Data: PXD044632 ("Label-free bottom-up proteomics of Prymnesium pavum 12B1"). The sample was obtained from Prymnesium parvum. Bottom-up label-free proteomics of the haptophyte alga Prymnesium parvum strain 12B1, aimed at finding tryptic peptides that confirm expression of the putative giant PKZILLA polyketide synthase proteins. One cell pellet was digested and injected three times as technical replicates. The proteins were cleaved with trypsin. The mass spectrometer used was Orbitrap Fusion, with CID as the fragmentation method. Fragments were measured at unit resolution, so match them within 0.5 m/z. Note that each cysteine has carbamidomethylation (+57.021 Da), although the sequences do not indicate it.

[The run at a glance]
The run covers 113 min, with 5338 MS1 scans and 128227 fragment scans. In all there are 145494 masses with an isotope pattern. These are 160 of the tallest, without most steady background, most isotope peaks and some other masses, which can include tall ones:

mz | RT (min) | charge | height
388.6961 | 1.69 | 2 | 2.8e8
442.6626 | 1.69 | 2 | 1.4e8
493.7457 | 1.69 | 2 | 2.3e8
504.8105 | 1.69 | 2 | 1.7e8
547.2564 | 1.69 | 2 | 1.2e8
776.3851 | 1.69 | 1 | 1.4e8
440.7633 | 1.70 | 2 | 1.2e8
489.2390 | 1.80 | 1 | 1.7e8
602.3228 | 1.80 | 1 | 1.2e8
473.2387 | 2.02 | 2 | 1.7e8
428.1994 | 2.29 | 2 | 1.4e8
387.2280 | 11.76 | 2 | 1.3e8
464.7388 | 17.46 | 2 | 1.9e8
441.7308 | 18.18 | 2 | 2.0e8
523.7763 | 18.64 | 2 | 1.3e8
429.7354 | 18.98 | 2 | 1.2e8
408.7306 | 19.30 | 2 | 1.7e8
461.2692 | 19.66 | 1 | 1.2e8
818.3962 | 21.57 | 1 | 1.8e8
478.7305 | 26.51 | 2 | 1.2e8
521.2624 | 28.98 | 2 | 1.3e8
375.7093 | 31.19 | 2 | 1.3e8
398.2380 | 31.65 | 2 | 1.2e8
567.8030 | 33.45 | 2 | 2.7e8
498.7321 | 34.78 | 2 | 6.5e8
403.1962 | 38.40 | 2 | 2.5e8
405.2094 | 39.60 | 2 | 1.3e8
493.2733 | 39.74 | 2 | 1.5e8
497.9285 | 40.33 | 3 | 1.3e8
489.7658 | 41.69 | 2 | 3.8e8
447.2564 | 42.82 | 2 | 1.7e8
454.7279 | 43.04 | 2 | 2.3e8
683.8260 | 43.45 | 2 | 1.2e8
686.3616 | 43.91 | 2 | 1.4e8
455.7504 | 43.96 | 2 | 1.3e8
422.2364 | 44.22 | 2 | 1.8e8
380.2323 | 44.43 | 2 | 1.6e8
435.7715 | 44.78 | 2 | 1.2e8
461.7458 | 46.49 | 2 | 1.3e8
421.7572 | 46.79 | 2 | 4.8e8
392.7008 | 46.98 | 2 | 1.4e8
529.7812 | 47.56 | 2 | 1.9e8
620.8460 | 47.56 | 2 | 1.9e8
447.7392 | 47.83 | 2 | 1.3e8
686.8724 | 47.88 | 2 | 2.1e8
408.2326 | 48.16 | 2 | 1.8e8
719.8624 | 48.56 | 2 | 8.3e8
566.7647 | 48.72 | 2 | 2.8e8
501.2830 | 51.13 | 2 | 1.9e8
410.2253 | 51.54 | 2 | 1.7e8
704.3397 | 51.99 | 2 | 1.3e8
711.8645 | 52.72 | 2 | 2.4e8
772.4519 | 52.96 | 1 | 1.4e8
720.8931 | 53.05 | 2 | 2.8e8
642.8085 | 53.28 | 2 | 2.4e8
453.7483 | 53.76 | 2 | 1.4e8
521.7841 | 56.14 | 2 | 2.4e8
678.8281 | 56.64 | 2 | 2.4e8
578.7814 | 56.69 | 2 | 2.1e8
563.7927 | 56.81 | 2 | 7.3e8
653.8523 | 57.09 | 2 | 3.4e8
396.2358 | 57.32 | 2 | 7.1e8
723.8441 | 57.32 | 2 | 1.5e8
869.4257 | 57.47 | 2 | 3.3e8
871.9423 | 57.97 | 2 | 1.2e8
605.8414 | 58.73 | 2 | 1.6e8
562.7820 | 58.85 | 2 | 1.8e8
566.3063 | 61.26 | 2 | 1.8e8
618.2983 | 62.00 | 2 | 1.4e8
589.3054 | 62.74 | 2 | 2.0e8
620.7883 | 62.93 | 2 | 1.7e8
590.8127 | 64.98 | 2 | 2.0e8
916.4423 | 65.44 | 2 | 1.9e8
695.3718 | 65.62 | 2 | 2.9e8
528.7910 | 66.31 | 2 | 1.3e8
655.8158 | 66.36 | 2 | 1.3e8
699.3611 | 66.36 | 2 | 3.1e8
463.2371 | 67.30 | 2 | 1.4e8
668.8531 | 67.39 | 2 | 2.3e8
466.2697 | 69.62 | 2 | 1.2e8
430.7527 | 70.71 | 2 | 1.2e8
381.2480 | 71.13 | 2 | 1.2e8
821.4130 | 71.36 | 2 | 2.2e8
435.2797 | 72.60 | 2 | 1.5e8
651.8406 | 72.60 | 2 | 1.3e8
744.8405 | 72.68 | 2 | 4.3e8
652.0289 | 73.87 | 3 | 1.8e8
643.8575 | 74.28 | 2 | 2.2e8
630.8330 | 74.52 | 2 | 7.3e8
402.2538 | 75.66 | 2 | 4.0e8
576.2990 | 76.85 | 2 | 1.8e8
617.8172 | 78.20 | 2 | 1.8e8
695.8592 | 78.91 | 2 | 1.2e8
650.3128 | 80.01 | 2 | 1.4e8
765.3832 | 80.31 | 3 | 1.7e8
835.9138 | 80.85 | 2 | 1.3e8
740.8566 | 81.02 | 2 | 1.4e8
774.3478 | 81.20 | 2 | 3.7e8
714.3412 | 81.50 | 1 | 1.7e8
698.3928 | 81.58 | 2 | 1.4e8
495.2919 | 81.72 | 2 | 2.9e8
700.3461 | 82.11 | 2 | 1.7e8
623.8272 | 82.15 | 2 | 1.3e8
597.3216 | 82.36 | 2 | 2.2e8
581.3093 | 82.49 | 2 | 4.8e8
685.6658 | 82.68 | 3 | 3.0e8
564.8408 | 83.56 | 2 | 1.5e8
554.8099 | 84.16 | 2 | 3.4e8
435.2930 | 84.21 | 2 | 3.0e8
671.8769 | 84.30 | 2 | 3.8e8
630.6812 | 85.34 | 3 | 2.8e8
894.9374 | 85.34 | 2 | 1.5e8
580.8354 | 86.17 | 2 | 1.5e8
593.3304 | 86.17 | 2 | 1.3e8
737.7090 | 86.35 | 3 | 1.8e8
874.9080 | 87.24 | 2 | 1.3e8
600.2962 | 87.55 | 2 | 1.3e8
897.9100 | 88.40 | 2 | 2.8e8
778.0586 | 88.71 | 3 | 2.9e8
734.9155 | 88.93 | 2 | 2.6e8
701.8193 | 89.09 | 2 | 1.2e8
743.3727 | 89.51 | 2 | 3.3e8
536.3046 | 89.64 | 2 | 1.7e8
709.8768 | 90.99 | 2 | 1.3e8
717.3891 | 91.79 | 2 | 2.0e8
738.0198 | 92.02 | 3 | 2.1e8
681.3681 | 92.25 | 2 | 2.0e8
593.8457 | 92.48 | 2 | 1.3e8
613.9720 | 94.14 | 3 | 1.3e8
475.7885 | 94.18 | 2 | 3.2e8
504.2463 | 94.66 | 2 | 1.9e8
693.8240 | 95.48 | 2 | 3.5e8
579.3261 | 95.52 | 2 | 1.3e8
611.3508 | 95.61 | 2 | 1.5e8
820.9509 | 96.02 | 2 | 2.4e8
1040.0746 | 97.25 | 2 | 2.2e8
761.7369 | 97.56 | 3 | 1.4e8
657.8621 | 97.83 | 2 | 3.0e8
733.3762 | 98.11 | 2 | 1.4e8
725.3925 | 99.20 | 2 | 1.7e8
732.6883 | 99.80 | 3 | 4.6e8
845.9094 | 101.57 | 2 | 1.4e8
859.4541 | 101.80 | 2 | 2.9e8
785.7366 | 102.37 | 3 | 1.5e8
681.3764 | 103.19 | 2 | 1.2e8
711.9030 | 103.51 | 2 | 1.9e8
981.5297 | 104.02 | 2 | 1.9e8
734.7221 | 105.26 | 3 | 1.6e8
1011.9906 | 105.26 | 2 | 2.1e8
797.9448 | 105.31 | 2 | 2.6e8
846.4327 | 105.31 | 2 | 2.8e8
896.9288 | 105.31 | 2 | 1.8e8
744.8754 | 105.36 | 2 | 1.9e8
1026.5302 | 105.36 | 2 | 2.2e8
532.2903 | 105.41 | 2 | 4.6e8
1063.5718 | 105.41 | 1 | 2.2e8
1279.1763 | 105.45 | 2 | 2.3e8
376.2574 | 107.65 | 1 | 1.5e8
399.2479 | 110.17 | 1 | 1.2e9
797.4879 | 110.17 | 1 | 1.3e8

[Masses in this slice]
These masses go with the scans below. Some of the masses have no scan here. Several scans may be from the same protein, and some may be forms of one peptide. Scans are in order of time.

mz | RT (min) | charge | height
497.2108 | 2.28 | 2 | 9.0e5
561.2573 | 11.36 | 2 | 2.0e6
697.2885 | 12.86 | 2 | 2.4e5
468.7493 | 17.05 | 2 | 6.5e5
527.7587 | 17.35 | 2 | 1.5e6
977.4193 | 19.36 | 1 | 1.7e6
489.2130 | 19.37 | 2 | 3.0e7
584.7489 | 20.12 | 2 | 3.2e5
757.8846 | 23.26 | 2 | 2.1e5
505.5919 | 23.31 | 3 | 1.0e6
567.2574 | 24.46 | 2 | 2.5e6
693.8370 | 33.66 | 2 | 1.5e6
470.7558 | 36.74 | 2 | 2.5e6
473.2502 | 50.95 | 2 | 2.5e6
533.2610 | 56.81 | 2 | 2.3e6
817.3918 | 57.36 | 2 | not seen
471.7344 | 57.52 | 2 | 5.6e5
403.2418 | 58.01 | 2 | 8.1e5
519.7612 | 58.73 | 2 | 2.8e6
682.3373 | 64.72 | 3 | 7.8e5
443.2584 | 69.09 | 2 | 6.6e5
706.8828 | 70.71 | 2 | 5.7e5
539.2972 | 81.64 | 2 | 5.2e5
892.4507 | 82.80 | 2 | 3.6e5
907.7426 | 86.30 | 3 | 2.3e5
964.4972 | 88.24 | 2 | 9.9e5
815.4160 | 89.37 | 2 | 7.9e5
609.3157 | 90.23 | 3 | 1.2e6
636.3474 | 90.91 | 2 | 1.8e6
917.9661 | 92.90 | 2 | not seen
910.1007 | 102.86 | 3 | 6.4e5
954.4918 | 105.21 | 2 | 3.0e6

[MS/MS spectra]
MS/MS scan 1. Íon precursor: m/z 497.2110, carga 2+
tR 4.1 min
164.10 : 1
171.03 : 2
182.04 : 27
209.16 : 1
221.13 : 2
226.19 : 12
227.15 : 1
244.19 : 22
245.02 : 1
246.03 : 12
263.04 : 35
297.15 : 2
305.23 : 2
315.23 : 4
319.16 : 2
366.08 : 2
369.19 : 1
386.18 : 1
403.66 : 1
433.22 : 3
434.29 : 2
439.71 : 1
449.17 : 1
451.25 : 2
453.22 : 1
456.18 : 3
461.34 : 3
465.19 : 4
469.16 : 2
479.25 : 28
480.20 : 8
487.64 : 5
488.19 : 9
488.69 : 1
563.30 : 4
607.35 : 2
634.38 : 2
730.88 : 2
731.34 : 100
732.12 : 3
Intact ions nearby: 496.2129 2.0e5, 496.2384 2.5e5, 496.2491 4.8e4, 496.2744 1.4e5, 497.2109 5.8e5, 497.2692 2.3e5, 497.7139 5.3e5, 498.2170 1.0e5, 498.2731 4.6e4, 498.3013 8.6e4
Marked peaks: 246.03 b2-NH3+, 263.04 b2+, 366.08 y7++, 488.19 p-H2O++, 563.30 y5+, 731.34 y7+
What it could be:
1) DM[+15.9949]PAEETGK | very high
Source protein: Tr-type G domain-containing protein (AB1Y20_019518, A0AB34JRC3)

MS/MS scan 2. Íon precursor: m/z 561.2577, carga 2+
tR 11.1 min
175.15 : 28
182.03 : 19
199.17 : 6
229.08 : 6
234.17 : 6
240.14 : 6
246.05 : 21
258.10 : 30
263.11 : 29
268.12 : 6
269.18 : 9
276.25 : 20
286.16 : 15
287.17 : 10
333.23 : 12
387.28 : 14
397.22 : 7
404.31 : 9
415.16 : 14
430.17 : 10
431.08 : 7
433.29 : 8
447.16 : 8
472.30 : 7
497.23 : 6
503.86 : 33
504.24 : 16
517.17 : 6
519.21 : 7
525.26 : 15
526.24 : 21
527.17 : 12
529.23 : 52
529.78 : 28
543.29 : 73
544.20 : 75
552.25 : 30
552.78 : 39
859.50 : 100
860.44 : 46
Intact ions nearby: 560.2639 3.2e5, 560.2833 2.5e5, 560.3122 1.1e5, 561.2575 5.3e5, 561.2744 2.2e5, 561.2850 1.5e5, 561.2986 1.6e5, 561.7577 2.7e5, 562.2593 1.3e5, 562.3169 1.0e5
Compared with scan 1, this peptide measures about 128.09 Da heavier. Recurring here: scan 1's b2+. Moved by the same mass, divided by the ion's charge: that scan's y7+ to 859.50 (y8+ here), y7++ to 430.17 (y8++ here).
Marked peaks: 258.10 y2-NH3+, 263.11 b2+, 430.17 y8++, 433.29 y4+, 503.86 y9++, 552.25 p-H2O++, 859.50 y8+, 860.44 y8+ 13C
What it could be:
1) DM[+15.9949]PAEETGKK | high
Source protein: Tr-type G domain-containing protein (AB1Y20_019518, A0AB34JRC3)

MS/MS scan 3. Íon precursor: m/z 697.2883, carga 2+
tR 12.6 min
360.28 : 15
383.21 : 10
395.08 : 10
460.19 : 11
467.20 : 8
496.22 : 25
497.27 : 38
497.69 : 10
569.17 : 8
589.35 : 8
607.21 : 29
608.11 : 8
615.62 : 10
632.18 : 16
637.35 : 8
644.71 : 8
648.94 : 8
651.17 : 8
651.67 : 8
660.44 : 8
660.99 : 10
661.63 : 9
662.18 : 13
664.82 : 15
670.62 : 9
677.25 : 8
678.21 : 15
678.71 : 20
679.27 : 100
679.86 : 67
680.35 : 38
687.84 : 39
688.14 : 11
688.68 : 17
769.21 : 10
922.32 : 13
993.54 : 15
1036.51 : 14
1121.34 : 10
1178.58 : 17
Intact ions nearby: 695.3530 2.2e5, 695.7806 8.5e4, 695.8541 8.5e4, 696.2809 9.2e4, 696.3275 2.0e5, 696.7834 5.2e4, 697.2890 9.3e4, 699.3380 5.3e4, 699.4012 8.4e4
Marked peaks: 360.28 y3+, 383.21 b5-H2O+, 497.27 y9++, 569.17 b7-H2O+, 589.35 y5-H2O+, 607.21 y5+, 608.11 y5+ 13C, 678.21 y6+, 687.84 p-H2O++, 769.21 b9-H2O+, 922.32 y8+, 993.54 y9+, 1121.34 y11+, 1178.58 y12+
What it could be:
1) SQGGAADEASCNAR | very high
Source protein: Uncharacterized protein (AB1Y20_021956, A0AB34JFP9)

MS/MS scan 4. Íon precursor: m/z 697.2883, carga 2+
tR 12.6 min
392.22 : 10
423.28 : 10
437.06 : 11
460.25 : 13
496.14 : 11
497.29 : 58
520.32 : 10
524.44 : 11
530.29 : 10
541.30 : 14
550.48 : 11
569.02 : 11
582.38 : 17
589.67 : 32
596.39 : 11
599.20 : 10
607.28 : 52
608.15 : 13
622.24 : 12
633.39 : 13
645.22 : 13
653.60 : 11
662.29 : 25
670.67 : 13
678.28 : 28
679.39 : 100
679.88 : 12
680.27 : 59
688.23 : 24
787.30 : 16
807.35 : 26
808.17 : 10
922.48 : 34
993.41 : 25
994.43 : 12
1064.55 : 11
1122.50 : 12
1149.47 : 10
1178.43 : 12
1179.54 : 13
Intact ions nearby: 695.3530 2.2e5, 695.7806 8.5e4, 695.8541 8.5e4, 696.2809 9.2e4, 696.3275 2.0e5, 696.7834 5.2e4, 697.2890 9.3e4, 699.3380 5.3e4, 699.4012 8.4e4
Same precursor as scan 3 and at about the same time. The peaks in common include scan 3's y5+, y6+, y8+, y9+, y9++ and y12+.
Marked peaks: 497.29 y9++, 520.32 y4+, 589.67 y12++, 607.28 y5+, 608.15 y5+ 13C, 678.28 y6+, 688.23 p-H2O++, 787.30 b9+, 807.35 y7+, 808.17 y7+ 13C, 922.48 y8+, 993.41 y9+, 994.43 y9+ 13C, 1064.55 y10+, 1178.43 y12+
What it could be:
1) SQGGAADEASCNAR | very high
Source protein: Uncharacterized protein (AB1Y20_021956, A0AB34JFP9)

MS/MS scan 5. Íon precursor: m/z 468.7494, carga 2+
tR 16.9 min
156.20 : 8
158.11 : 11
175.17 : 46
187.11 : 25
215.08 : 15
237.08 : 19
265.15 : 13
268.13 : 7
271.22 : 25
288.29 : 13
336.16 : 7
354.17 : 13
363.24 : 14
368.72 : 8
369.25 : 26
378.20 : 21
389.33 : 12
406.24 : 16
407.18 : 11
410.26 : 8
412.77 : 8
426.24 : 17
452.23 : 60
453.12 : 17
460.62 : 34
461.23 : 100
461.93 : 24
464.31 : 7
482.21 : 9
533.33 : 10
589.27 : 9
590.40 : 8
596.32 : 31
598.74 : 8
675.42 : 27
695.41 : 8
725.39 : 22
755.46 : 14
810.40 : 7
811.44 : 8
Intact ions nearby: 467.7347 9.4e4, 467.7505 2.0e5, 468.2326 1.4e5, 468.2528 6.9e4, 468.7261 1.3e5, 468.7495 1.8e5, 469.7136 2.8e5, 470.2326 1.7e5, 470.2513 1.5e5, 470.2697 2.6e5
Marked peaks: -
What it could be: unassigned

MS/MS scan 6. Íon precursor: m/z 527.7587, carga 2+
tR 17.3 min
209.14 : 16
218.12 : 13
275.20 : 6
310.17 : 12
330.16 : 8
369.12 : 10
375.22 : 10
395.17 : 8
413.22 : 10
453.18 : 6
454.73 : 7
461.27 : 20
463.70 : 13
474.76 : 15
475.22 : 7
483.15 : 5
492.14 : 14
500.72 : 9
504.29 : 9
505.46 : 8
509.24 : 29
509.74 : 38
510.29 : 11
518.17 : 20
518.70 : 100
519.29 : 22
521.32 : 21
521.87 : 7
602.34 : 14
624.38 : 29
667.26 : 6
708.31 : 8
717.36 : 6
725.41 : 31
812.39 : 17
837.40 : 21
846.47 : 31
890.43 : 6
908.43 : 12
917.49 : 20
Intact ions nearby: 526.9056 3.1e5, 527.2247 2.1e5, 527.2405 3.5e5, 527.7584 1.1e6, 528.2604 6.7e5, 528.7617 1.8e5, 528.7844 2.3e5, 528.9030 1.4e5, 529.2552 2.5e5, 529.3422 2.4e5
Marked peaks: 209.14 b2+, 218.12 y2+, 310.17 a3+, 330.16 y3-NH3+, 453.18 b4+, 454.73 b9++, 518.70 p-H2O++, 602.34 y6+, 708.31 b7+, 717.36 y7+, 837.40 b8+, 846.47 y8+, 890.43 b9-H2O+, 908.43 b9+, 917.49 y9+
What it could be:
1) HAEDALAEAK | very high
Source protein: THO complex subunit 2 (AB1Y20_013522, A0AB34IG36)

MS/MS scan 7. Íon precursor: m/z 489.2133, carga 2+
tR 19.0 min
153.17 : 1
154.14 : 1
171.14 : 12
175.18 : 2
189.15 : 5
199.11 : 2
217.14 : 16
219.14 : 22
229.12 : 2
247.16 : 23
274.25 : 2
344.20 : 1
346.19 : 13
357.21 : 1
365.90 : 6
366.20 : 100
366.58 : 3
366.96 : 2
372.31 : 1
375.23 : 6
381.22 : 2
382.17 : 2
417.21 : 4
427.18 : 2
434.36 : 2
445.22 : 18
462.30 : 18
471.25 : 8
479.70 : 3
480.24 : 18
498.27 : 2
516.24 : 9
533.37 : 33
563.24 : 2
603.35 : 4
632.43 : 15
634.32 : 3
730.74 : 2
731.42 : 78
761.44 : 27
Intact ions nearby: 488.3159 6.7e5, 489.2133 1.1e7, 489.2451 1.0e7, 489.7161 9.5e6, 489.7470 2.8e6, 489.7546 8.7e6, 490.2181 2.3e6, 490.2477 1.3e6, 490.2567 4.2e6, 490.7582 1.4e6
Against scan 1, this peptide measures about 16.00 Da lighter. Shared peaks include that scan's y7+ and y7++. Moved by the same mass: that scan's b2+ to 247.16.
Marked peaks: 219.14 a2+, 247.16 b2+, 366.20 y7++, 417.21 y4-NH3+, 480.24 p-H2O++, 516.24 a5+, 634.32 y6+, 731.42 y7+
What it could be:
1) DMPAEETGK | high
Source protein: Tr-type G domain-containing protein (AB1Y20_019518, A0AB34JRC3)

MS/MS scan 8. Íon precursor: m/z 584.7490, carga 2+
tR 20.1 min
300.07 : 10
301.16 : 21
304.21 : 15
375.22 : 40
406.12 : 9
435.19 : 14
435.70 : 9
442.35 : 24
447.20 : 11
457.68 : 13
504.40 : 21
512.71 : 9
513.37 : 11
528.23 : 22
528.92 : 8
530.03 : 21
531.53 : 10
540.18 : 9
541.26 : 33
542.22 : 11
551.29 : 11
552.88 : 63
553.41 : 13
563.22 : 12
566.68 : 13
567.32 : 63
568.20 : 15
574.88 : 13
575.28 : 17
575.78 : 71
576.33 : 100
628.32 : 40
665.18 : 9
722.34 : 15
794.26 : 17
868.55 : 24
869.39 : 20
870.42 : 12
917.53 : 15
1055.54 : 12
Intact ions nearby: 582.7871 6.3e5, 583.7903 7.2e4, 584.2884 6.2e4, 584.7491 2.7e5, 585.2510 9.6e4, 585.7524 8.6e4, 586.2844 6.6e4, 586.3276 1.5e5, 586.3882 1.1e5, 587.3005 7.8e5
Marked peaks: 300.07 b3+, 304.21 y2+, 375.22 y3+, 435.19 y7++, 447.20 b4+, 504.40 y4+, 528.23 y9++, 575.28 y5+, 575.78 p-H2O++, 665.18 b6+, 722.34 y6+, 794.26 b7+, 869.39 y7+, 870.42 y7+ 13C, 1055.54 y9+
What it could be:
1) IGEM[+15.9949]M[+15.9949]AEAER | very high
Source protein: indole-3-glycerol-phosphate synthase (AB1Y20_003223, A0AB34JD35)

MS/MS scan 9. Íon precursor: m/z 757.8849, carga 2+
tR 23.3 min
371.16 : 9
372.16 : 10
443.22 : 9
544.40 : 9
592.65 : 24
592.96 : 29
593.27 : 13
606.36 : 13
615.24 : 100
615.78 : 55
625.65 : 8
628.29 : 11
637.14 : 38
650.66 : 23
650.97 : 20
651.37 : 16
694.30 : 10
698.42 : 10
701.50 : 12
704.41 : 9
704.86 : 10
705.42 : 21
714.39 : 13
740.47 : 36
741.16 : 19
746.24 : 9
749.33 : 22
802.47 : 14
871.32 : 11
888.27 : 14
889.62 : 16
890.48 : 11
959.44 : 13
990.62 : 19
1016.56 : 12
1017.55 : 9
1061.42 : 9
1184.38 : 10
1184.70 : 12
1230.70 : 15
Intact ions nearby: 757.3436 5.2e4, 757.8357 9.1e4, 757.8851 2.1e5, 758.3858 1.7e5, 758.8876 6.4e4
Marked peaks: 372.16 y3+, 443.22 y4+, 615.24 y12++, 650.97 y13++, 701.50 y6+, 802.47 y7+, 889.62 y8+, 890.48 y8+ 13C, 990.62 y9+, 1061.42 y10+
What it could be:
1) DVAPAATSTEEAPKK | very high
Source protein: tRNA-binding domain-containing protein (AB1Y20_002728, A0AB34J9X1)

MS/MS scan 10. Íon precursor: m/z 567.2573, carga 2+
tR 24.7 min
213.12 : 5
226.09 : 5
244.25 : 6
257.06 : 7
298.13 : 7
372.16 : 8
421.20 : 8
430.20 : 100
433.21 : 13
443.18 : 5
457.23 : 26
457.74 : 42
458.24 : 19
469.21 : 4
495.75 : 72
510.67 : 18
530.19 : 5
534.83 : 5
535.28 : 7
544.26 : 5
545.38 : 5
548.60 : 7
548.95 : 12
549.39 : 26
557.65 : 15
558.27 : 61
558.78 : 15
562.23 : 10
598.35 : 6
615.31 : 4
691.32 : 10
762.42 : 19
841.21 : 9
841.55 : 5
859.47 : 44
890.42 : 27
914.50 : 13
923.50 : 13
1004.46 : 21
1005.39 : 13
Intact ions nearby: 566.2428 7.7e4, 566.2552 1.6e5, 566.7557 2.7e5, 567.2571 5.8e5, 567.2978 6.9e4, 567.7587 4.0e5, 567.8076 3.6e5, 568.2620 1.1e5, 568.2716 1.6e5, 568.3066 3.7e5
Relative to scan 2, the neutral mass is about 12.00 Da heavier. Recurring here: that scan's y4+, y8+ and y8++.
Marked peaks: 257.06 b2-H2O+, 372.16 b3+, 430.20 y8++, 433.21 y4+, 443.18 b4+, 495.75 y9++, 558.27 p-H2O++, 562.23 y5+, 691.32 y6+, 762.42 y7+, 841.21 b8-H2O+, 841.55 y8-H2O+, 859.47 y8+
What it could be:
1) [+27.9949]-DMPAEETGKK | high
Source protein: Tr-type G domain-containing protein (AB1Y20_019518, A0AB34JRC3)

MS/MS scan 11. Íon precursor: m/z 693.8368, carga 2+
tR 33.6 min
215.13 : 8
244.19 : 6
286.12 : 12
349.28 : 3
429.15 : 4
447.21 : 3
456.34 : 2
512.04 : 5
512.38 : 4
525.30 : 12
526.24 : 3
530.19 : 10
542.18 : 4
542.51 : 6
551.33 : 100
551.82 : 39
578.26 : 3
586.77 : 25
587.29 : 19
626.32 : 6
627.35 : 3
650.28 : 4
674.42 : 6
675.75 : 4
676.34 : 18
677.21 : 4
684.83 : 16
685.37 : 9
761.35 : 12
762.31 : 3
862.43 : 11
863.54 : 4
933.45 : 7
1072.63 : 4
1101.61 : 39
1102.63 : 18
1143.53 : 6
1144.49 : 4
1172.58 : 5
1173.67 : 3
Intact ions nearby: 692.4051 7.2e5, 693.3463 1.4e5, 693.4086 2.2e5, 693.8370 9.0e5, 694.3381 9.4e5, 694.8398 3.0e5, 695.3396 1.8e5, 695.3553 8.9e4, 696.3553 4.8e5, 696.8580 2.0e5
Relative to scan 9, this peptide measures about 128.10 Da lighter. Moved by the same mass: that scan's y3+ to 244.19 (y2+ here), y7+ to 674.42 (y6+ here), y8+ to 761.35 (y7+ here), y9+ to 862.43 (y8+ here), y10+ to 933.45 (y9+ here).
Marked peaks: 215.13 b2+, 244.19 y2+, 286.12 b3+, 525.30 b6+, 526.24 b6+ 13C, 551.33 y11++, 586.77 y12++, 626.32 b7+, 627.35 b7+ 13C, 674.42 y6+, 684.83 p-H2O++, 761.35 y7+, 762.31 y7+ 13C, 862.43 y8+, 863.54 y8+ 13C, 933.45 y9+, 1072.63 b11+, 1101.61 y11+, 1102.63 y11+ 13C, 1143.53 b12+, 1144.49 b12+ 13C, 1172.58 y12+, 1173.67 y12+ 13C
What it could be:
1) DVAPAATSTEEAPK | very high
Source protein: tRNA-binding domain-containing protein (AB1Y20_002728, A0AB34J9X1)

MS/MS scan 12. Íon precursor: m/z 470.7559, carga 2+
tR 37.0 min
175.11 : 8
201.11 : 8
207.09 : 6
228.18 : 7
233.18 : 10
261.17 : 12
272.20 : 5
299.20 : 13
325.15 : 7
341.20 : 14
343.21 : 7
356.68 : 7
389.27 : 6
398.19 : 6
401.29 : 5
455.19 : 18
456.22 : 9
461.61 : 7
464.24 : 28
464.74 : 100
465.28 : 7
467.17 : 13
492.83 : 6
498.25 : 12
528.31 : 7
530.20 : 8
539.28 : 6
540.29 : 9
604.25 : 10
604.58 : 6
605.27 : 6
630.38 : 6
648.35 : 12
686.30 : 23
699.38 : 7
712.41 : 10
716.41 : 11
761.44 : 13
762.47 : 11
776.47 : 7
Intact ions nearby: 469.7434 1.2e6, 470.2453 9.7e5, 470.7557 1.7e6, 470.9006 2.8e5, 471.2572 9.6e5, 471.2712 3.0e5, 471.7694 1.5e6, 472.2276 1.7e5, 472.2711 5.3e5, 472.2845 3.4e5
Marked peaks: -
What it could be: unidentified

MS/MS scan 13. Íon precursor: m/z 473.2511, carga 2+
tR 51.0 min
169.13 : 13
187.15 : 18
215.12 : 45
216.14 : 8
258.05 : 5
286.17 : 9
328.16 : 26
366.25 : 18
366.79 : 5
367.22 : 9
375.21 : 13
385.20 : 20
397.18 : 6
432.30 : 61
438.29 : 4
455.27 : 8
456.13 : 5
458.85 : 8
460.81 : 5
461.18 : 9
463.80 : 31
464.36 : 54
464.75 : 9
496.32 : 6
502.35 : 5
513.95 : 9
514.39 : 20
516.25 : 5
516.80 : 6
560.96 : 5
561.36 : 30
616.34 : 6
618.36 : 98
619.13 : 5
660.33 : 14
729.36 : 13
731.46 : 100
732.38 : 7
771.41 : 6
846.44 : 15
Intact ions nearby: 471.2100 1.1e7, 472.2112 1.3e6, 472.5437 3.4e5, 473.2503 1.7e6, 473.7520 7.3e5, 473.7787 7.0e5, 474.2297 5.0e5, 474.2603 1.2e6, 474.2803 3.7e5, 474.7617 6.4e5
Marked peaks: 187.15 a2+, 215.12 b2+, 328.16 b3+, 366.25 y7++, 375.21 y3+, 385.20 b4+, 432.30 y4+, 464.36 p-H2O++, 496.32 b5-H2O+, 514.39 b5+, 561.36 y5+, 618.36 y6+, 731.46 y7+, 732.38 y7+ 13C, 771.41 b8+, 846.44 y8+
What it could be:
1) VDLGEGSLR | very high
Source protein: tRNA-binding domain-containing protein (AB1Y20_002728, A0AB34J9X1)

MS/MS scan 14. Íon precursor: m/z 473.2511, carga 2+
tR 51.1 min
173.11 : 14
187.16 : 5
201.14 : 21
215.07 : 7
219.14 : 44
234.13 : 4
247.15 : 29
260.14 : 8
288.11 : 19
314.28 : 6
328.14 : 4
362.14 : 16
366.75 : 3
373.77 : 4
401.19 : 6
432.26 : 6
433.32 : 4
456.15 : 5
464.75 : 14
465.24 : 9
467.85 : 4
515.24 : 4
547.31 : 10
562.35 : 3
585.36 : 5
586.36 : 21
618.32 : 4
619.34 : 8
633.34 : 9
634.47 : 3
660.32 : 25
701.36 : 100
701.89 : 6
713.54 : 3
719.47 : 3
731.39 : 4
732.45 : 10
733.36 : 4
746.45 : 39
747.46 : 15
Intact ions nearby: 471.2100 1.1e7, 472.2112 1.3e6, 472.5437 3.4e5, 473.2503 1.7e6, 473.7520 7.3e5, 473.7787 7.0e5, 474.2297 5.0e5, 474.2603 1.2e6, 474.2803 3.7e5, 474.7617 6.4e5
The same precursor as scan 13 and at about the same time. Shared peaks include scan 13's b2+, b3+, y4+, y6+ and y7+.
Marked peaks: 187.16 a2+, 215.07 b2+, 288.11 y2+, 328.14 b3+, 432.26 y4+, 618.32 y6+, 731.39 y7+
What it could be:
1) VDLGEGSLR | high
Source protein: tRNA-binding domain-containing protein (AB1Y20_002728, A0AB34J9X1)

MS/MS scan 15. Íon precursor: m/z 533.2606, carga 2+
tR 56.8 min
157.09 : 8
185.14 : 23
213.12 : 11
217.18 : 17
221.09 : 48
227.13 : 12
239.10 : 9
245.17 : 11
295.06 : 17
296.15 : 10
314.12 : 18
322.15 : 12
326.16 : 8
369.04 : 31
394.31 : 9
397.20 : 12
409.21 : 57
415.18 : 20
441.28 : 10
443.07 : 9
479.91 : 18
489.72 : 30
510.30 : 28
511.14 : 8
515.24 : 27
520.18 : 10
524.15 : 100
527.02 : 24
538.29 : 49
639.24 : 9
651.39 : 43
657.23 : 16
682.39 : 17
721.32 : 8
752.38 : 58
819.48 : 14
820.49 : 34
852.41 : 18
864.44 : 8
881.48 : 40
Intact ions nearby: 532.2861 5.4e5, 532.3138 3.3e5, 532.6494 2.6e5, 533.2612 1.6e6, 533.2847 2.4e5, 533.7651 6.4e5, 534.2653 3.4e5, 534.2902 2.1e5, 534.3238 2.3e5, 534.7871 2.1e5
Marked peaks: 185.14 b2+, 314.12 b3+, 322.15 y2+, 326.16 y5++, 397.20 b4-H2O+, 409.21 y3+, 415.18 b4+, 441.28 y7++, 489.72 y8++, 510.30 b5-H2O+, 511.14 b5-H2O+ 13C, 524.15 p-H2O++, 538.29 y4+, 639.24 b6-H2O+, 651.39 y5+, 657.23 b6+, 752.38 y6+, 864.44 y7-NH3+, 881.48 y7+
What it could be:
1) SPETLESFR | very high
Source protein: indole-3-glycerol-phosphate synthase (AB1Y20_003223, A0AB34JD35)

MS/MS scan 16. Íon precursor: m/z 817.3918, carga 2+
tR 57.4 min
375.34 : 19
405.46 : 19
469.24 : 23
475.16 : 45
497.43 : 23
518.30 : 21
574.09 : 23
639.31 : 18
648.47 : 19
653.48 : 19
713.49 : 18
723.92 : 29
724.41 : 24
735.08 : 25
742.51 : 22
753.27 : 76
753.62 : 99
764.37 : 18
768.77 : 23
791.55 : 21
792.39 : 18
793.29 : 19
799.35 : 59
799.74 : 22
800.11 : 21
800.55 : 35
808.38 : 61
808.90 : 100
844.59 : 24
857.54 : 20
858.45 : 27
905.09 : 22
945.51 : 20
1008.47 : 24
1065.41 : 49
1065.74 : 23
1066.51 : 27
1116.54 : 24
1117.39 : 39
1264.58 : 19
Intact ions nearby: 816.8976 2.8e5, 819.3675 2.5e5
Marked peaks: 648.47 y5+, 713.49 b7+, 808.38 p-H2O++, 1008.47 y9+, 1065.41 y10+
What it could be:
1) VLEQVGSEGSDVCVR | high
Source protein: Uncharacterized protein (AB1Y20_006967, A0AB34J256)

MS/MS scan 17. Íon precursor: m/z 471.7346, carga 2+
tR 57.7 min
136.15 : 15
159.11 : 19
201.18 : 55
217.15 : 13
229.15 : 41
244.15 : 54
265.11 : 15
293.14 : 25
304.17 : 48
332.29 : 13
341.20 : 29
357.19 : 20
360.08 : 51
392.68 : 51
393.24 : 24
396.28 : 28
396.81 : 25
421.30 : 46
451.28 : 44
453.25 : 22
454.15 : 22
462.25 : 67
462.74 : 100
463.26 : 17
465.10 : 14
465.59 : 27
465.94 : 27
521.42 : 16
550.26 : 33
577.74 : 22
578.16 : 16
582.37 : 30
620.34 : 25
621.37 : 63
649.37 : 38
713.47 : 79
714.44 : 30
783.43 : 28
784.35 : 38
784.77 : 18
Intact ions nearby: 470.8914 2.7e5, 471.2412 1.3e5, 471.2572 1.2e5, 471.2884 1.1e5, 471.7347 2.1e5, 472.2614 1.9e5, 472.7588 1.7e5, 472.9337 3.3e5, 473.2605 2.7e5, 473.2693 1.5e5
Marked peaks: 136.15 immonium Y, 159.11 b2+, 304.17 b3-H2O+, 392.68 y6++, 393.24 b4+, 421.30 y3+, 462.74 p-H2O++, 550.26 y4+, 621.37 y5+, 784.35 y6+
What it could be:
1) ASYAEFVR | very high
Source protein: THO complex subunit 2 (AB1Y20_013522, A0AB34IG36)

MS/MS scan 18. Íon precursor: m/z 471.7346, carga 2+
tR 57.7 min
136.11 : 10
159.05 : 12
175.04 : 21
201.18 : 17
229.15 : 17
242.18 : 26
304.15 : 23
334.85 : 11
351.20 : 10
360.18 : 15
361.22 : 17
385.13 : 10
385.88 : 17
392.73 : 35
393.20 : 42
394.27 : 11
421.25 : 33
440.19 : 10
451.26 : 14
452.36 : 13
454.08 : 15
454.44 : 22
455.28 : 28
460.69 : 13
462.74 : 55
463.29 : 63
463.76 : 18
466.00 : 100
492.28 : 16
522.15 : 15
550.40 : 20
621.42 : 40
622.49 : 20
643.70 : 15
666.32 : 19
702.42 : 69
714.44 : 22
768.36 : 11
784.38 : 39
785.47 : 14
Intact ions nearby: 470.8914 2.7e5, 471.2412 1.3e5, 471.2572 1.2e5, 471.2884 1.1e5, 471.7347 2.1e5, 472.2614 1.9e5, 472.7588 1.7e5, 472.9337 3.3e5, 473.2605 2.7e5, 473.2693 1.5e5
Same precursor as scan 17 and at about the same time. The peaks in common include that scan's b2+, b4+, y3+, y4+, y5+, y6+ and y6++.
Marked peaks: 136.11 immonium Y, 159.05 b2+, 175.04 y1+, 304.15 b3-H2O+, 392.73 y6++, 393.20 b4+, 394.27 b4+ 13C, 421.25 y3+, 462.74 p-H2O++, 522.15 b5+, 550.40 y4+, 621.42 y5+, 622.49 y5+ 13C, 768.36 b7+, 784.38 y6+, 785.47 y6+ 13C
What it could be:
1) ASYAEFVR | very high
Source protein: THO complex subunit 2 (AB1Y20_013522, A0AB34IG36)

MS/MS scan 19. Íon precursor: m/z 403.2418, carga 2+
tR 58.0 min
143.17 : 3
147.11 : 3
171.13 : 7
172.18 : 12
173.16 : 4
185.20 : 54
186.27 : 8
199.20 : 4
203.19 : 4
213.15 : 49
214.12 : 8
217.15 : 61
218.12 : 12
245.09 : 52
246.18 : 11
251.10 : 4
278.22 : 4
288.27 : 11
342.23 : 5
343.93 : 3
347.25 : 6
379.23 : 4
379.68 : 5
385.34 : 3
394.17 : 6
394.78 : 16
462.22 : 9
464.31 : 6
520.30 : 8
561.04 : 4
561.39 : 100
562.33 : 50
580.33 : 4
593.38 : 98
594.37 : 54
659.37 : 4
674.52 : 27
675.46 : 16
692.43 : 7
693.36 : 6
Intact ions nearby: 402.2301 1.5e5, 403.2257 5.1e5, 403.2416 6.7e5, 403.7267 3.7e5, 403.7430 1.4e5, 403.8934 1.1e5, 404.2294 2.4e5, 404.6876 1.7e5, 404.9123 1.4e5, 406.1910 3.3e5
Marked peaks: 147.11 y1+, 185.20 a2+, 213.15 b2+, 246.18 y2+, 288.27 y5-H2O++, 342.23 b3+, 464.31 y4+, 593.38 y5+, 659.37 b6+, 692.43 y6+
What it could be:
1) LVEFAVK | very high
Source protein: Uncharacterized protein (AB1Y20_003127, A0AB34J9X9)

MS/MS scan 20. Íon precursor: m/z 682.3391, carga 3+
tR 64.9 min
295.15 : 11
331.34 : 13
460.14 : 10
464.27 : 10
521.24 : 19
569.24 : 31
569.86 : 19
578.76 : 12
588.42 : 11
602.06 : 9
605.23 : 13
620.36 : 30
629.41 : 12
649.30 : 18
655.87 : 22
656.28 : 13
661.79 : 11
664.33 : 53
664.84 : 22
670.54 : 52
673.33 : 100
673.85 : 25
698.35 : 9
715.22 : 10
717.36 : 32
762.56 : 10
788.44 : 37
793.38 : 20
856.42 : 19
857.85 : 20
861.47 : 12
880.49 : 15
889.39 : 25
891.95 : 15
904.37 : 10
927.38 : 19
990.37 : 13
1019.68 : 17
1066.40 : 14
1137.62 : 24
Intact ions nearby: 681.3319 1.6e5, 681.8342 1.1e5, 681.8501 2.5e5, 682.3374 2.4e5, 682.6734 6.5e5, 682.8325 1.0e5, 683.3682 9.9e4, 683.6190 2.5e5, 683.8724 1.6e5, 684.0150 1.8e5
Marked peaks: 331.34 y3+, 460.14 y4+, 464.27 b9++, 569.86 b11-H2O++, 578.76 b11++, 588.42 y5+, 620.36 y17+++ or b12-H2O++, 629.41 b12++, 655.87 b13-H2O++, 664.84 b13++, 717.36 y6+, 788.44 y7+, 793.38 b15++, 856.42 b8+, 857.85 b16++, 889.39 y8+, 927.38 b9+, 990.37 y9+
What it could be:
1) DALKEDALAQTTAEQEGVR | very high
Source protein: indole-3-glycerol-phosphate synthase (AB1Y20_003223, A0AB34JD35)

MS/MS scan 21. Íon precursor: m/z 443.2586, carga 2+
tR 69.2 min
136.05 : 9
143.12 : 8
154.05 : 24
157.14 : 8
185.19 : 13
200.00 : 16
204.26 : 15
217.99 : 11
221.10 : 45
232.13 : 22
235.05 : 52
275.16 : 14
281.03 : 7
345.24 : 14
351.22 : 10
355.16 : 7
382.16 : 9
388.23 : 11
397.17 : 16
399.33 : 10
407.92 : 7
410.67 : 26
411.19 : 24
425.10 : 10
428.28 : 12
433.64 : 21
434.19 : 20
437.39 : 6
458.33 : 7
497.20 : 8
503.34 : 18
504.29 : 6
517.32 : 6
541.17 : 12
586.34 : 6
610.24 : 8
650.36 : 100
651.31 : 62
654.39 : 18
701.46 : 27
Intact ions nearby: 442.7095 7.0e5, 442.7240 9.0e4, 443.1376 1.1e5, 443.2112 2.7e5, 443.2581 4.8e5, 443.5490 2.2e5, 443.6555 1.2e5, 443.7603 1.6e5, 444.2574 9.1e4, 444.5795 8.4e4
Marked peaks: 185.19 b2+, 232.13 y2+, 345.24 y3+, 351.22 y6++, 407.92 y7++, 411.19 b4-NH3+, 428.28 b4+, 434.19 p-H2O++, 458.33 y4+, 541.17 b5+, 586.34 y5+, 654.39 b6+, 701.46 y6+
What it could be:
1) ALDQLLGR | very high
Source protein: Phytanoyl-CoA dioxygenase (AB1Y20_011167, A0AB34IMK7)

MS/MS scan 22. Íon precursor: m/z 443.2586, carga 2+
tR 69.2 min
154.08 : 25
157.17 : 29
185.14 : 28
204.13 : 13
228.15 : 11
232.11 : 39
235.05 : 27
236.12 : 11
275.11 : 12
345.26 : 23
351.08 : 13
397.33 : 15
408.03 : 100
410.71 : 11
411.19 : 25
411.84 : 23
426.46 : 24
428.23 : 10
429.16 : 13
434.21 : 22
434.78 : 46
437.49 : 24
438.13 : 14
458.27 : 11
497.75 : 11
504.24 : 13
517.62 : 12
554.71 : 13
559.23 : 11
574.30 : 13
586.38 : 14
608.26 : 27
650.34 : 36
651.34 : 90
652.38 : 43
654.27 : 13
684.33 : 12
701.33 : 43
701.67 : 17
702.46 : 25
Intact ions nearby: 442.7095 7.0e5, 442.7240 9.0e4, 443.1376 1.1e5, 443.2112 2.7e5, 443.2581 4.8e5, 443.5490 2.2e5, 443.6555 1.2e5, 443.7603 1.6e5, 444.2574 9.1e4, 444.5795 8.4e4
Same precursor as scan 21 and at about the same time. Recurring here: that scan's b2+, b4+, y2+, y3+, y4+, y5+, y6+ and y7++.
Marked peaks: 157.17 a2+, 185.14 b2+, 232.11 y2+, 345.26 y3+, 408.03 y7++, 411.19 b4-NH3+, 428.23 b4+, 434.21 p-H2O++, 458.27 y4+, 586.38 y5+, 684.33 y6-NH3+, 701.33 y6+
What it could be:
1) ALDQLLGR | very high
Source protein: Phytanoyl-CoA dioxygenase (AB1Y20_011167, A0AB34IMK7)

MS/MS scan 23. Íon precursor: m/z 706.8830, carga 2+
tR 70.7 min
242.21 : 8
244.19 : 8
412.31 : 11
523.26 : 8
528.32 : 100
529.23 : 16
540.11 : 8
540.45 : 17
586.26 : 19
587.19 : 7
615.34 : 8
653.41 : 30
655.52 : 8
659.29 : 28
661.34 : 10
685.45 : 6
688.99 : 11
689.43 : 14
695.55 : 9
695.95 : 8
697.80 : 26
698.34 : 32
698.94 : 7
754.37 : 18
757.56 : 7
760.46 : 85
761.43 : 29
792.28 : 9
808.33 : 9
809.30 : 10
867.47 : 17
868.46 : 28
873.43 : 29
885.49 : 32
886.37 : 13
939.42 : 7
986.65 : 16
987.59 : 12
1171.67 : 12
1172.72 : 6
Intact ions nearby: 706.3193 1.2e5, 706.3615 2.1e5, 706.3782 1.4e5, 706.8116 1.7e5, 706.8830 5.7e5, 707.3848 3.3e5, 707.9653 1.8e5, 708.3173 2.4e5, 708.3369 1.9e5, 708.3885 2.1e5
Marked peaks: 242.21 b2+, 523.26 b5-NH3+, 528.32 y4+, 529.23 y4+ 13C, 540.45 b5+, 586.26 y10++, 653.41 b6+, 659.29 y5+, 698.34 p-H2O++, 754.37 b7+, 760.46 y6+, 761.43 y6+ 13C, 867.47 b8-H2O+, 868.46 b8-NH3+, 873.43 y7+, 885.49 b8+, 886.37 b8+ 13C, 986.65 y8+, 987.59 y8+ 13C, 1171.67 y10+, 1172.72 y10+ 13C
What it could be:
1) LQNALITMPQQR | very high
Source protein: HotDog ACOT-type domain-containing protein (AB1Y20_022004, A0AB34JHP6)

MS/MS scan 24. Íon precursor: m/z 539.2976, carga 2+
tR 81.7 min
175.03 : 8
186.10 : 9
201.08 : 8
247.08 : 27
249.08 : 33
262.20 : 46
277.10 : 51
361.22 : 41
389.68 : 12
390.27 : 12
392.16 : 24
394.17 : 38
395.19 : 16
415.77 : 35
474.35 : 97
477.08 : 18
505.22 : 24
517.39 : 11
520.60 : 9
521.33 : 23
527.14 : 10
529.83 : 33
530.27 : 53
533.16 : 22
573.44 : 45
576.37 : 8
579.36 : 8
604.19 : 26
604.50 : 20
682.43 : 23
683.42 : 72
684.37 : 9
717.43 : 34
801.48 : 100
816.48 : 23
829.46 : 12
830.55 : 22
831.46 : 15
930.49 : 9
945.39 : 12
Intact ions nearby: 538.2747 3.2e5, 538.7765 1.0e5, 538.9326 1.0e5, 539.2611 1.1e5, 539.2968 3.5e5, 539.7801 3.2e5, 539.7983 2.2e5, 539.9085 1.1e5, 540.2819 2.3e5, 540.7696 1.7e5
Marked peaks: 175.03 y1+, 249.08 a2+, 262.20 y2+, 277.10 b2+, 361.22 y3+, 392.16 b3+, 474.35 y4+, 505.22 b4+, 530.27 p-H2O++, 573.44 y5+, 576.37 a5+, 604.19 b5+, 717.43 b6+, 801.48 y7+, 816.48 b7+, 930.49 y8+
What it could be:
1) FEDLVLVSR | very high
Source protein: Phytanoyl-CoA dioxygenase (AB1Y20_011167, A0AB34IMK7)

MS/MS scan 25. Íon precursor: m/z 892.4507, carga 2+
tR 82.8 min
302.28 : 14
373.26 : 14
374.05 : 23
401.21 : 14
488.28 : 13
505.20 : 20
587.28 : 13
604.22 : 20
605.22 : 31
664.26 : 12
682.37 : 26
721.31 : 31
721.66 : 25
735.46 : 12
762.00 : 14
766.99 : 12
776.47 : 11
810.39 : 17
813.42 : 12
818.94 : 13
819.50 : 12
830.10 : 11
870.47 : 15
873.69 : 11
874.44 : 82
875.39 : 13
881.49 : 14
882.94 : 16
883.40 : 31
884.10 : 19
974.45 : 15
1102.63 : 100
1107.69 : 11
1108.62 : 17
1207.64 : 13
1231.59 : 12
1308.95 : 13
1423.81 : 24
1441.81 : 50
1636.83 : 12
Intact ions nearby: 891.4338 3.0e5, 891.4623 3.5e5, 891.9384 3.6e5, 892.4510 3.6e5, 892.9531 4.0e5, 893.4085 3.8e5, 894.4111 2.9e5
Marked peaks: 664.26 b7-H2O+ or y12-H2O++, 682.37 b7+, 721.31 y13++, 813.42 y15++, 883.40 p-H2O++, 1102.63 y10+, 1231.59 y11+, 1423.81 y13-H2O+, 1441.81 y13+
What it could be:
1) ASLAPLEPTLSAEEAER | moderate
Source protein: 5'-3' exoribonuclease (AB1Y20_013361, A0AB34IL45), if the peptide is right

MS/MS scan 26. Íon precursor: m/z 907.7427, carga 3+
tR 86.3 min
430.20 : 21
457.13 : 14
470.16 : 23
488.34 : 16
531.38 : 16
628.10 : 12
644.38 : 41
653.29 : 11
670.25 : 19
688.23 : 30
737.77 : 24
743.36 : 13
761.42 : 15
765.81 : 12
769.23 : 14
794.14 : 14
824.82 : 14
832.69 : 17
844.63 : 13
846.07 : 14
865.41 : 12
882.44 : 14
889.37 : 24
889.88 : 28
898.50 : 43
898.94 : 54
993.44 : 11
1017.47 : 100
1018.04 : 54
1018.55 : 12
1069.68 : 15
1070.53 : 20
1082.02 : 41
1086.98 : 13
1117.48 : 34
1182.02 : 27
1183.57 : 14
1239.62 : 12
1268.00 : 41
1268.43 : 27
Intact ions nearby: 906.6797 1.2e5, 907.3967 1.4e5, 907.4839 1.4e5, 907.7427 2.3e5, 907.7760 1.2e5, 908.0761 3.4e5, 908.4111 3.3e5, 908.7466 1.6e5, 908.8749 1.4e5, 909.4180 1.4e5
Marked peaks: 430.20 y4+, 470.16 b5-H2O+, 488.34 b5+, 531.38 y5+, 644.38 y6+, 670.25 b7-H2O+, 688.23 b7+, 743.36 y7+, 846.07 y23+++, 889.37 b16++, 1017.47 y18++, 1082.02 y19++, 1086.98 b20-H2O++, 1117.48 y20++, 1182.02 y21++, 1239.62 y22++, 1268.00 y23++
What it could be:
1) SVGDEAEPSEETFHFDSNVITPGTR | high
Source protein: 5'-3' exoribonuclease (AB1Y20_013361, A0AB34IL45)

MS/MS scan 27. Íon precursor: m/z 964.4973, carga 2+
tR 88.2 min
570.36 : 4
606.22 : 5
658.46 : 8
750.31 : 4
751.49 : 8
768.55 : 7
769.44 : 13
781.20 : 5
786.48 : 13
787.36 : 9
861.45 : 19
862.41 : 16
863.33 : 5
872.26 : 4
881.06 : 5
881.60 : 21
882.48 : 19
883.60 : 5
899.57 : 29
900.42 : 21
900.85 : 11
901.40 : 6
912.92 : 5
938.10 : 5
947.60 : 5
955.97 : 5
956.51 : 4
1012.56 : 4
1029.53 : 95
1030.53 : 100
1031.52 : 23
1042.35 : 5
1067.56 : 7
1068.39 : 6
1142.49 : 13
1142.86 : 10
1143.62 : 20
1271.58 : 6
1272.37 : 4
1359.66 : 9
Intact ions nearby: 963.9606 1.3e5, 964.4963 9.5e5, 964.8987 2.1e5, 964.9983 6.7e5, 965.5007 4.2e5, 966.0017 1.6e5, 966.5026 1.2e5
Marked peaks: 570.36 b5+, 606.22 y6+, 768.55 b7-H2O+, 769.44 b7-NH3+, 786.48 b7+, 861.45 y9+, 881.60 b8-H2O+, 899.57 b8+, 900.42 b8+ 13C, 1012.56 y11-NH3+, 1029.53 y11+, 1067.56 b10+, 1068.39 b10+ 13C, 1142.49 y12+, 1271.58 y13+
What it could be:
1) LLTELSELPAPSADGTGTR | high
Source protein: THO complex subunit 2 (AB1Y20_013522, A0AB34IG36)

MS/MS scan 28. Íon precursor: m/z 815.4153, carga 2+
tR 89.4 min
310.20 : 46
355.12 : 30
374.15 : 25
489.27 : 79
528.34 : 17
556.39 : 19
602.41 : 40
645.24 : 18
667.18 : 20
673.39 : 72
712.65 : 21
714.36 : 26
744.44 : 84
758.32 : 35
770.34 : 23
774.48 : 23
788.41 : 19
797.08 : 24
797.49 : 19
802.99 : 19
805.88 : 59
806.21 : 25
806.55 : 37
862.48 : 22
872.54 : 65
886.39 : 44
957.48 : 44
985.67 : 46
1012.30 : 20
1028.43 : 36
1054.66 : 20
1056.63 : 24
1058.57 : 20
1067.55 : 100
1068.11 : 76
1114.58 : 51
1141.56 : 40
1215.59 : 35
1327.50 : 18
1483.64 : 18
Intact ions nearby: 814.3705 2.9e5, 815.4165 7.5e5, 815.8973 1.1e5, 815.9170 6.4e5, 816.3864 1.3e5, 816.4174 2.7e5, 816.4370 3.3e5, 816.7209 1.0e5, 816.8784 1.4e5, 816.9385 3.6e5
Marked peaks: 374.15 y4+, 489.27 y5+, 602.41 y6+, 645.24 b6+, 673.39 y7+, 744.44 y8+, 758.32 b7+, 806.55 p-H2O++, 872.54 y9+, 886.39 b8+, 957.48 b9+, 985.67 y10+, 1028.43 b10+, 1114.58 y11+, 1141.56 b11+, 1215.59 y12+, 1327.50 b13+, 1483.64 b15+
What it could be:
1) VADETELQAALDAGVK | very high
Source protein: indole-3-glycerol-phosphate synthase (AB1Y20_003223, A0AB34JD35)

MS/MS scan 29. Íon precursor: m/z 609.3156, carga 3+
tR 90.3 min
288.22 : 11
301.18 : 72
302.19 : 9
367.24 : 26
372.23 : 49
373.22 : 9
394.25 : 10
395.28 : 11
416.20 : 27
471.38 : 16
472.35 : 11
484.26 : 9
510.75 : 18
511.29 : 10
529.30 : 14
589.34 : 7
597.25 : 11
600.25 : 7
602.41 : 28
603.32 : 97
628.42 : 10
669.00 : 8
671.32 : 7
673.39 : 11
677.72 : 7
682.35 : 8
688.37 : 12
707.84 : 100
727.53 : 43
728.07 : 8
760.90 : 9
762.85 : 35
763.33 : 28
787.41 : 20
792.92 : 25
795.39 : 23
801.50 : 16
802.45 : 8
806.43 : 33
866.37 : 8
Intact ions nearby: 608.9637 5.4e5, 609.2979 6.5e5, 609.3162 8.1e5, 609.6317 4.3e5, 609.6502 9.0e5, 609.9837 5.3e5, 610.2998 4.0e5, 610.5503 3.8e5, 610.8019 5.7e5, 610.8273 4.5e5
Marked peaks: -
What it could be: unknown

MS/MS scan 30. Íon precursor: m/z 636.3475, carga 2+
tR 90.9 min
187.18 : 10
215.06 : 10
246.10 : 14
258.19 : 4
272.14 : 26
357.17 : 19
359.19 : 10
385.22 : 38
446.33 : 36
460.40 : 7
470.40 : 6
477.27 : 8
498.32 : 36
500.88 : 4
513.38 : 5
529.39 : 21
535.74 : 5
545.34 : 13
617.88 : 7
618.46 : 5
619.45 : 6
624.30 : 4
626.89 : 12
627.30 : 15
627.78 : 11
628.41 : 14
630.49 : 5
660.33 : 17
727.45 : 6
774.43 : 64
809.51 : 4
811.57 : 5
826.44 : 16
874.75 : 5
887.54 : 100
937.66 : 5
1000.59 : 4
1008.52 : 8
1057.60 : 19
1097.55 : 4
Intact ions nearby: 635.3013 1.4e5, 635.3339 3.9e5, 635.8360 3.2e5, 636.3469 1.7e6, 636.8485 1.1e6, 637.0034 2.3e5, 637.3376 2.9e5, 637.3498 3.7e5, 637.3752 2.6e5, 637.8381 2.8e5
Marked peaks: 187.18 a2+, 215.06 b2+, 246.10 y2+, 272.14 b3+, 357.17 a4+, 359.19 y3+, 385.22 b4+, 446.33 y4+, 470.40 a5+, 498.32 b5+, 500.88 y9++, 529.39 y10++, 545.34 y5+, 627.30 p-H2O++, 660.33 y6+, 727.45 b7+, 774.43 y7+, 809.51 b8-NH3+, 826.44 b8+, 887.54 y8+, 1000.59 y9+, 1008.52 b10-H2O+, 1057.60 y10+, 1097.55 b11+
What it could be:
1) DVGLLNDVSIAR | very high
Source protein: Uncharacterized protein (AB1Y20_003127, A0AB34J9X9)

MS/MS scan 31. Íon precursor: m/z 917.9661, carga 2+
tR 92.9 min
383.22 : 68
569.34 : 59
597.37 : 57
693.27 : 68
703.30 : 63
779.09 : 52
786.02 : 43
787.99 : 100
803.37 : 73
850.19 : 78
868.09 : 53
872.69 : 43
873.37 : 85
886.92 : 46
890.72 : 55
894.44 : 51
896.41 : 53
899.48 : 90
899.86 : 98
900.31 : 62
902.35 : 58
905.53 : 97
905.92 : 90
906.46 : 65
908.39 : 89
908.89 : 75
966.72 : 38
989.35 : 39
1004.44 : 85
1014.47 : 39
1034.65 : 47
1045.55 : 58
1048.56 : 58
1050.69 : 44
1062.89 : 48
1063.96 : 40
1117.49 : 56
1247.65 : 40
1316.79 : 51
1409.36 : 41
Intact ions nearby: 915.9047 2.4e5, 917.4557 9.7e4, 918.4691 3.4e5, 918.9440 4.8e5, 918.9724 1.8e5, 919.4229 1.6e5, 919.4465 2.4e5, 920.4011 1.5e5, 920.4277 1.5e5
Marked peaks: 703.30 y6+, 787.99 y15++, 905.53 y8+, 908.89 p-H2O++, 1004.44 y9+, 1117.49 y10+, 1247.65 b12+
What it could be:
1) LFPTATSLVAMDQQANK | moderate
Source protein: Uncharacterized protein (AB1Y20_000084, A0AB34K3X3), if the peptide is right

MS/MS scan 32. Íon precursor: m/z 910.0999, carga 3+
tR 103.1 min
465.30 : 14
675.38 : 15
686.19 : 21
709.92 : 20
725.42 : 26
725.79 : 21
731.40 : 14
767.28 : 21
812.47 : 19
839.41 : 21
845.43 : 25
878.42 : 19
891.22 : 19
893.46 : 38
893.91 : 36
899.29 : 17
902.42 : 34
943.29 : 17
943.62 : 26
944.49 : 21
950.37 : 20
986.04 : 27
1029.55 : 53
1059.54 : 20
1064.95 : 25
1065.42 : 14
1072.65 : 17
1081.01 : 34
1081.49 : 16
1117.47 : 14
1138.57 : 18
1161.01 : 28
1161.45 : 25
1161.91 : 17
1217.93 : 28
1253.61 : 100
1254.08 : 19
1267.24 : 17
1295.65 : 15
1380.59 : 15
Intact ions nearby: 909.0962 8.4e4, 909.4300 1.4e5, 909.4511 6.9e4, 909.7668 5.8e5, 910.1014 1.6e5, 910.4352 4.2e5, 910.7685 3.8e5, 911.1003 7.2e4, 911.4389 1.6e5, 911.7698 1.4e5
Marked peaks: -
What it could be: no peptide assigned

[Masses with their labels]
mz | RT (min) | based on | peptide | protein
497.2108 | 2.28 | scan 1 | DM[+15.9949]PAEETGK | Tr-type G domain-containing protein (A0AB34JRC3)
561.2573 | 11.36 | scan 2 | DM[+15.9949]PAEETGKK | Tr-type G domain-containing protein (A0AB34JRC3)
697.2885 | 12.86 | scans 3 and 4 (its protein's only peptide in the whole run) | SQGGAADEASCNAR | Uncharacterized protein (A0AB34JFP9) (rests on one peptide)
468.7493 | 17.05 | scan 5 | unassigned | -
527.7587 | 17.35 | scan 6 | HAEDALAEAK | THO complex subunit 2 (A0AB34IG36)
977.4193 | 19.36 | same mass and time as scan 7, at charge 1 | DMPAEETGK | Tr-type G domain-containing protein (A0AB34JRC3)
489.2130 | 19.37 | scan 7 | DMPAEETGK | Tr-type G domain-containing protein (A0AB34JRC3)
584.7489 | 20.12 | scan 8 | IGEM[+15.9949]M[+15.9949]AEAER | indole-3-glycerol-phosphate synthase (A0AB34JD35)
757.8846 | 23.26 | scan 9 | DVAPAATSTEEAPKK | tRNA-binding domain-containing protein (A0AB34J9X1)
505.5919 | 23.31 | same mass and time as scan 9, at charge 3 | DVAPAATSTEEAPKK | tRNA-binding domain-containing protein (A0AB34J9X1)
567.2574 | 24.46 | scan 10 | [+27.9949]-DMPAEETGKK | Tr-type G domain-containing protein (A0AB34JRC3)
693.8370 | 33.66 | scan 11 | DVAPAATSTEEAPK | tRNA-binding domain-containing protein (A0AB34J9X1)
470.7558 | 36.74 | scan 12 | unassigned | -
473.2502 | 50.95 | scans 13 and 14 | VDLGEGSLR | tRNA-binding domain-containing protein (A0AB34J9X1)
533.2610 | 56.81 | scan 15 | SPETLESFR | indole-3-glycerol-phosphate synthase (A0AB34JD35)
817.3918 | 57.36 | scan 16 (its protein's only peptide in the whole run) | VLEQVGSEGSDVCVR | Uncharacterized protein (A0AB34J256) (rests on one peptide)
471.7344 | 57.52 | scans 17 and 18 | ASYAEFVR | THO complex subunit 2 (A0AB34IG36)
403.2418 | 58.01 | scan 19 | LVEFAVK | Uncharacterized protein (A0AB34J9X9)
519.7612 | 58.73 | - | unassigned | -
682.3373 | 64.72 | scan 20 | DALKEDALAQTTAEQEGVR | indole-3-glycerol-phosphate synthase (A0AB34JD35)
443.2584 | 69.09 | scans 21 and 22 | ALDQLLGR | Phytanoyl-CoA dioxygenase (A0AB34IMK7)
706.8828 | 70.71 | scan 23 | LQNALITMPQQR | HotDog ACOT-type domain-containing protein (A0AB34JHP6)
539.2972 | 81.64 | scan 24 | FEDLVLVSR | Phytanoyl-CoA dioxygenase (A0AB34IMK7)
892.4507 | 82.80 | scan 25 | ASLAPLEPTLSAEEAER (uncertain) | 5'-3' exoribonuclease (A0AB34IL45), if the peptide is right
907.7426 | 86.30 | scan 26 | SVGDEAEPSEETFHFDSNVITPGTR | 5'-3' exoribonuclease (A0AB34IL45)
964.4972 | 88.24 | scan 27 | LLTELSELPAPSADGTGTR | THO complex subunit 2 (A0AB34IG36)
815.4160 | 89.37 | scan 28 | VADETELQAALDAGVK | indole-3-glycerol-phosphate synthase (A0AB34JD35)
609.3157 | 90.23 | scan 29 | unassigned | -
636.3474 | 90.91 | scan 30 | DVGLLNDVSIAR | Uncharacterized protein (A0AB34J9X9)
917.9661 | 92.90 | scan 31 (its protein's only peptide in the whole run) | LFPTATSLVAMDQQANK (uncertain) | Uncharacterized protein (A0AB34K3X3), if the peptide is right (rests on one peptide)
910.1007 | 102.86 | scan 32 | unassigned | -
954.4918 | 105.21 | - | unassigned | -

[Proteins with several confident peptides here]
- Scans 1, 2, 7 and 10: 2 peptides of Tr-type G domain-containing protein (AB1Y20_019518, A0AB34JRC3). These scans cover residues 467-476 of its 478 residues.
- Scans 6, 17, 18 and 27: 3 peptides of THO complex subunit 2 (AB1Y20_013522, A0AB34IG36). These scans cover residues 180-198, 309-318 and 1136-1143 of its 1645 residues.
- Scans 8, 15, 20 and 28: 4 peptides of indole-3-glycerol-phosphate synthase (AB1Y20_003223, A0AB34JD35). These scans cover residues 78-86, 173-191, 235-244 and 253-268 of its 369 residues.
- Scans 9, 11, 13 and 14: 3 peptides of tRNA-binding domain-containing protein (AB1Y20_002728, A0AB34J9X1). These scans cover residues 174-188 and 242-250 of its 377 residues.
- Scans 19 and 30: 2 peptides of Uncharacterized protein (AB1Y20_003127, A0AB34J9X9). These scans cover residues 405-416 and 538-544 of its 608 residues.
- Scans 21, 22 and 24: 2 peptides of Phytanoyl-CoA dioxygenase (AB1Y20_011167, A0AB34IMK7). These scans cover residues 123-131 and 146-153 of its 362 residues.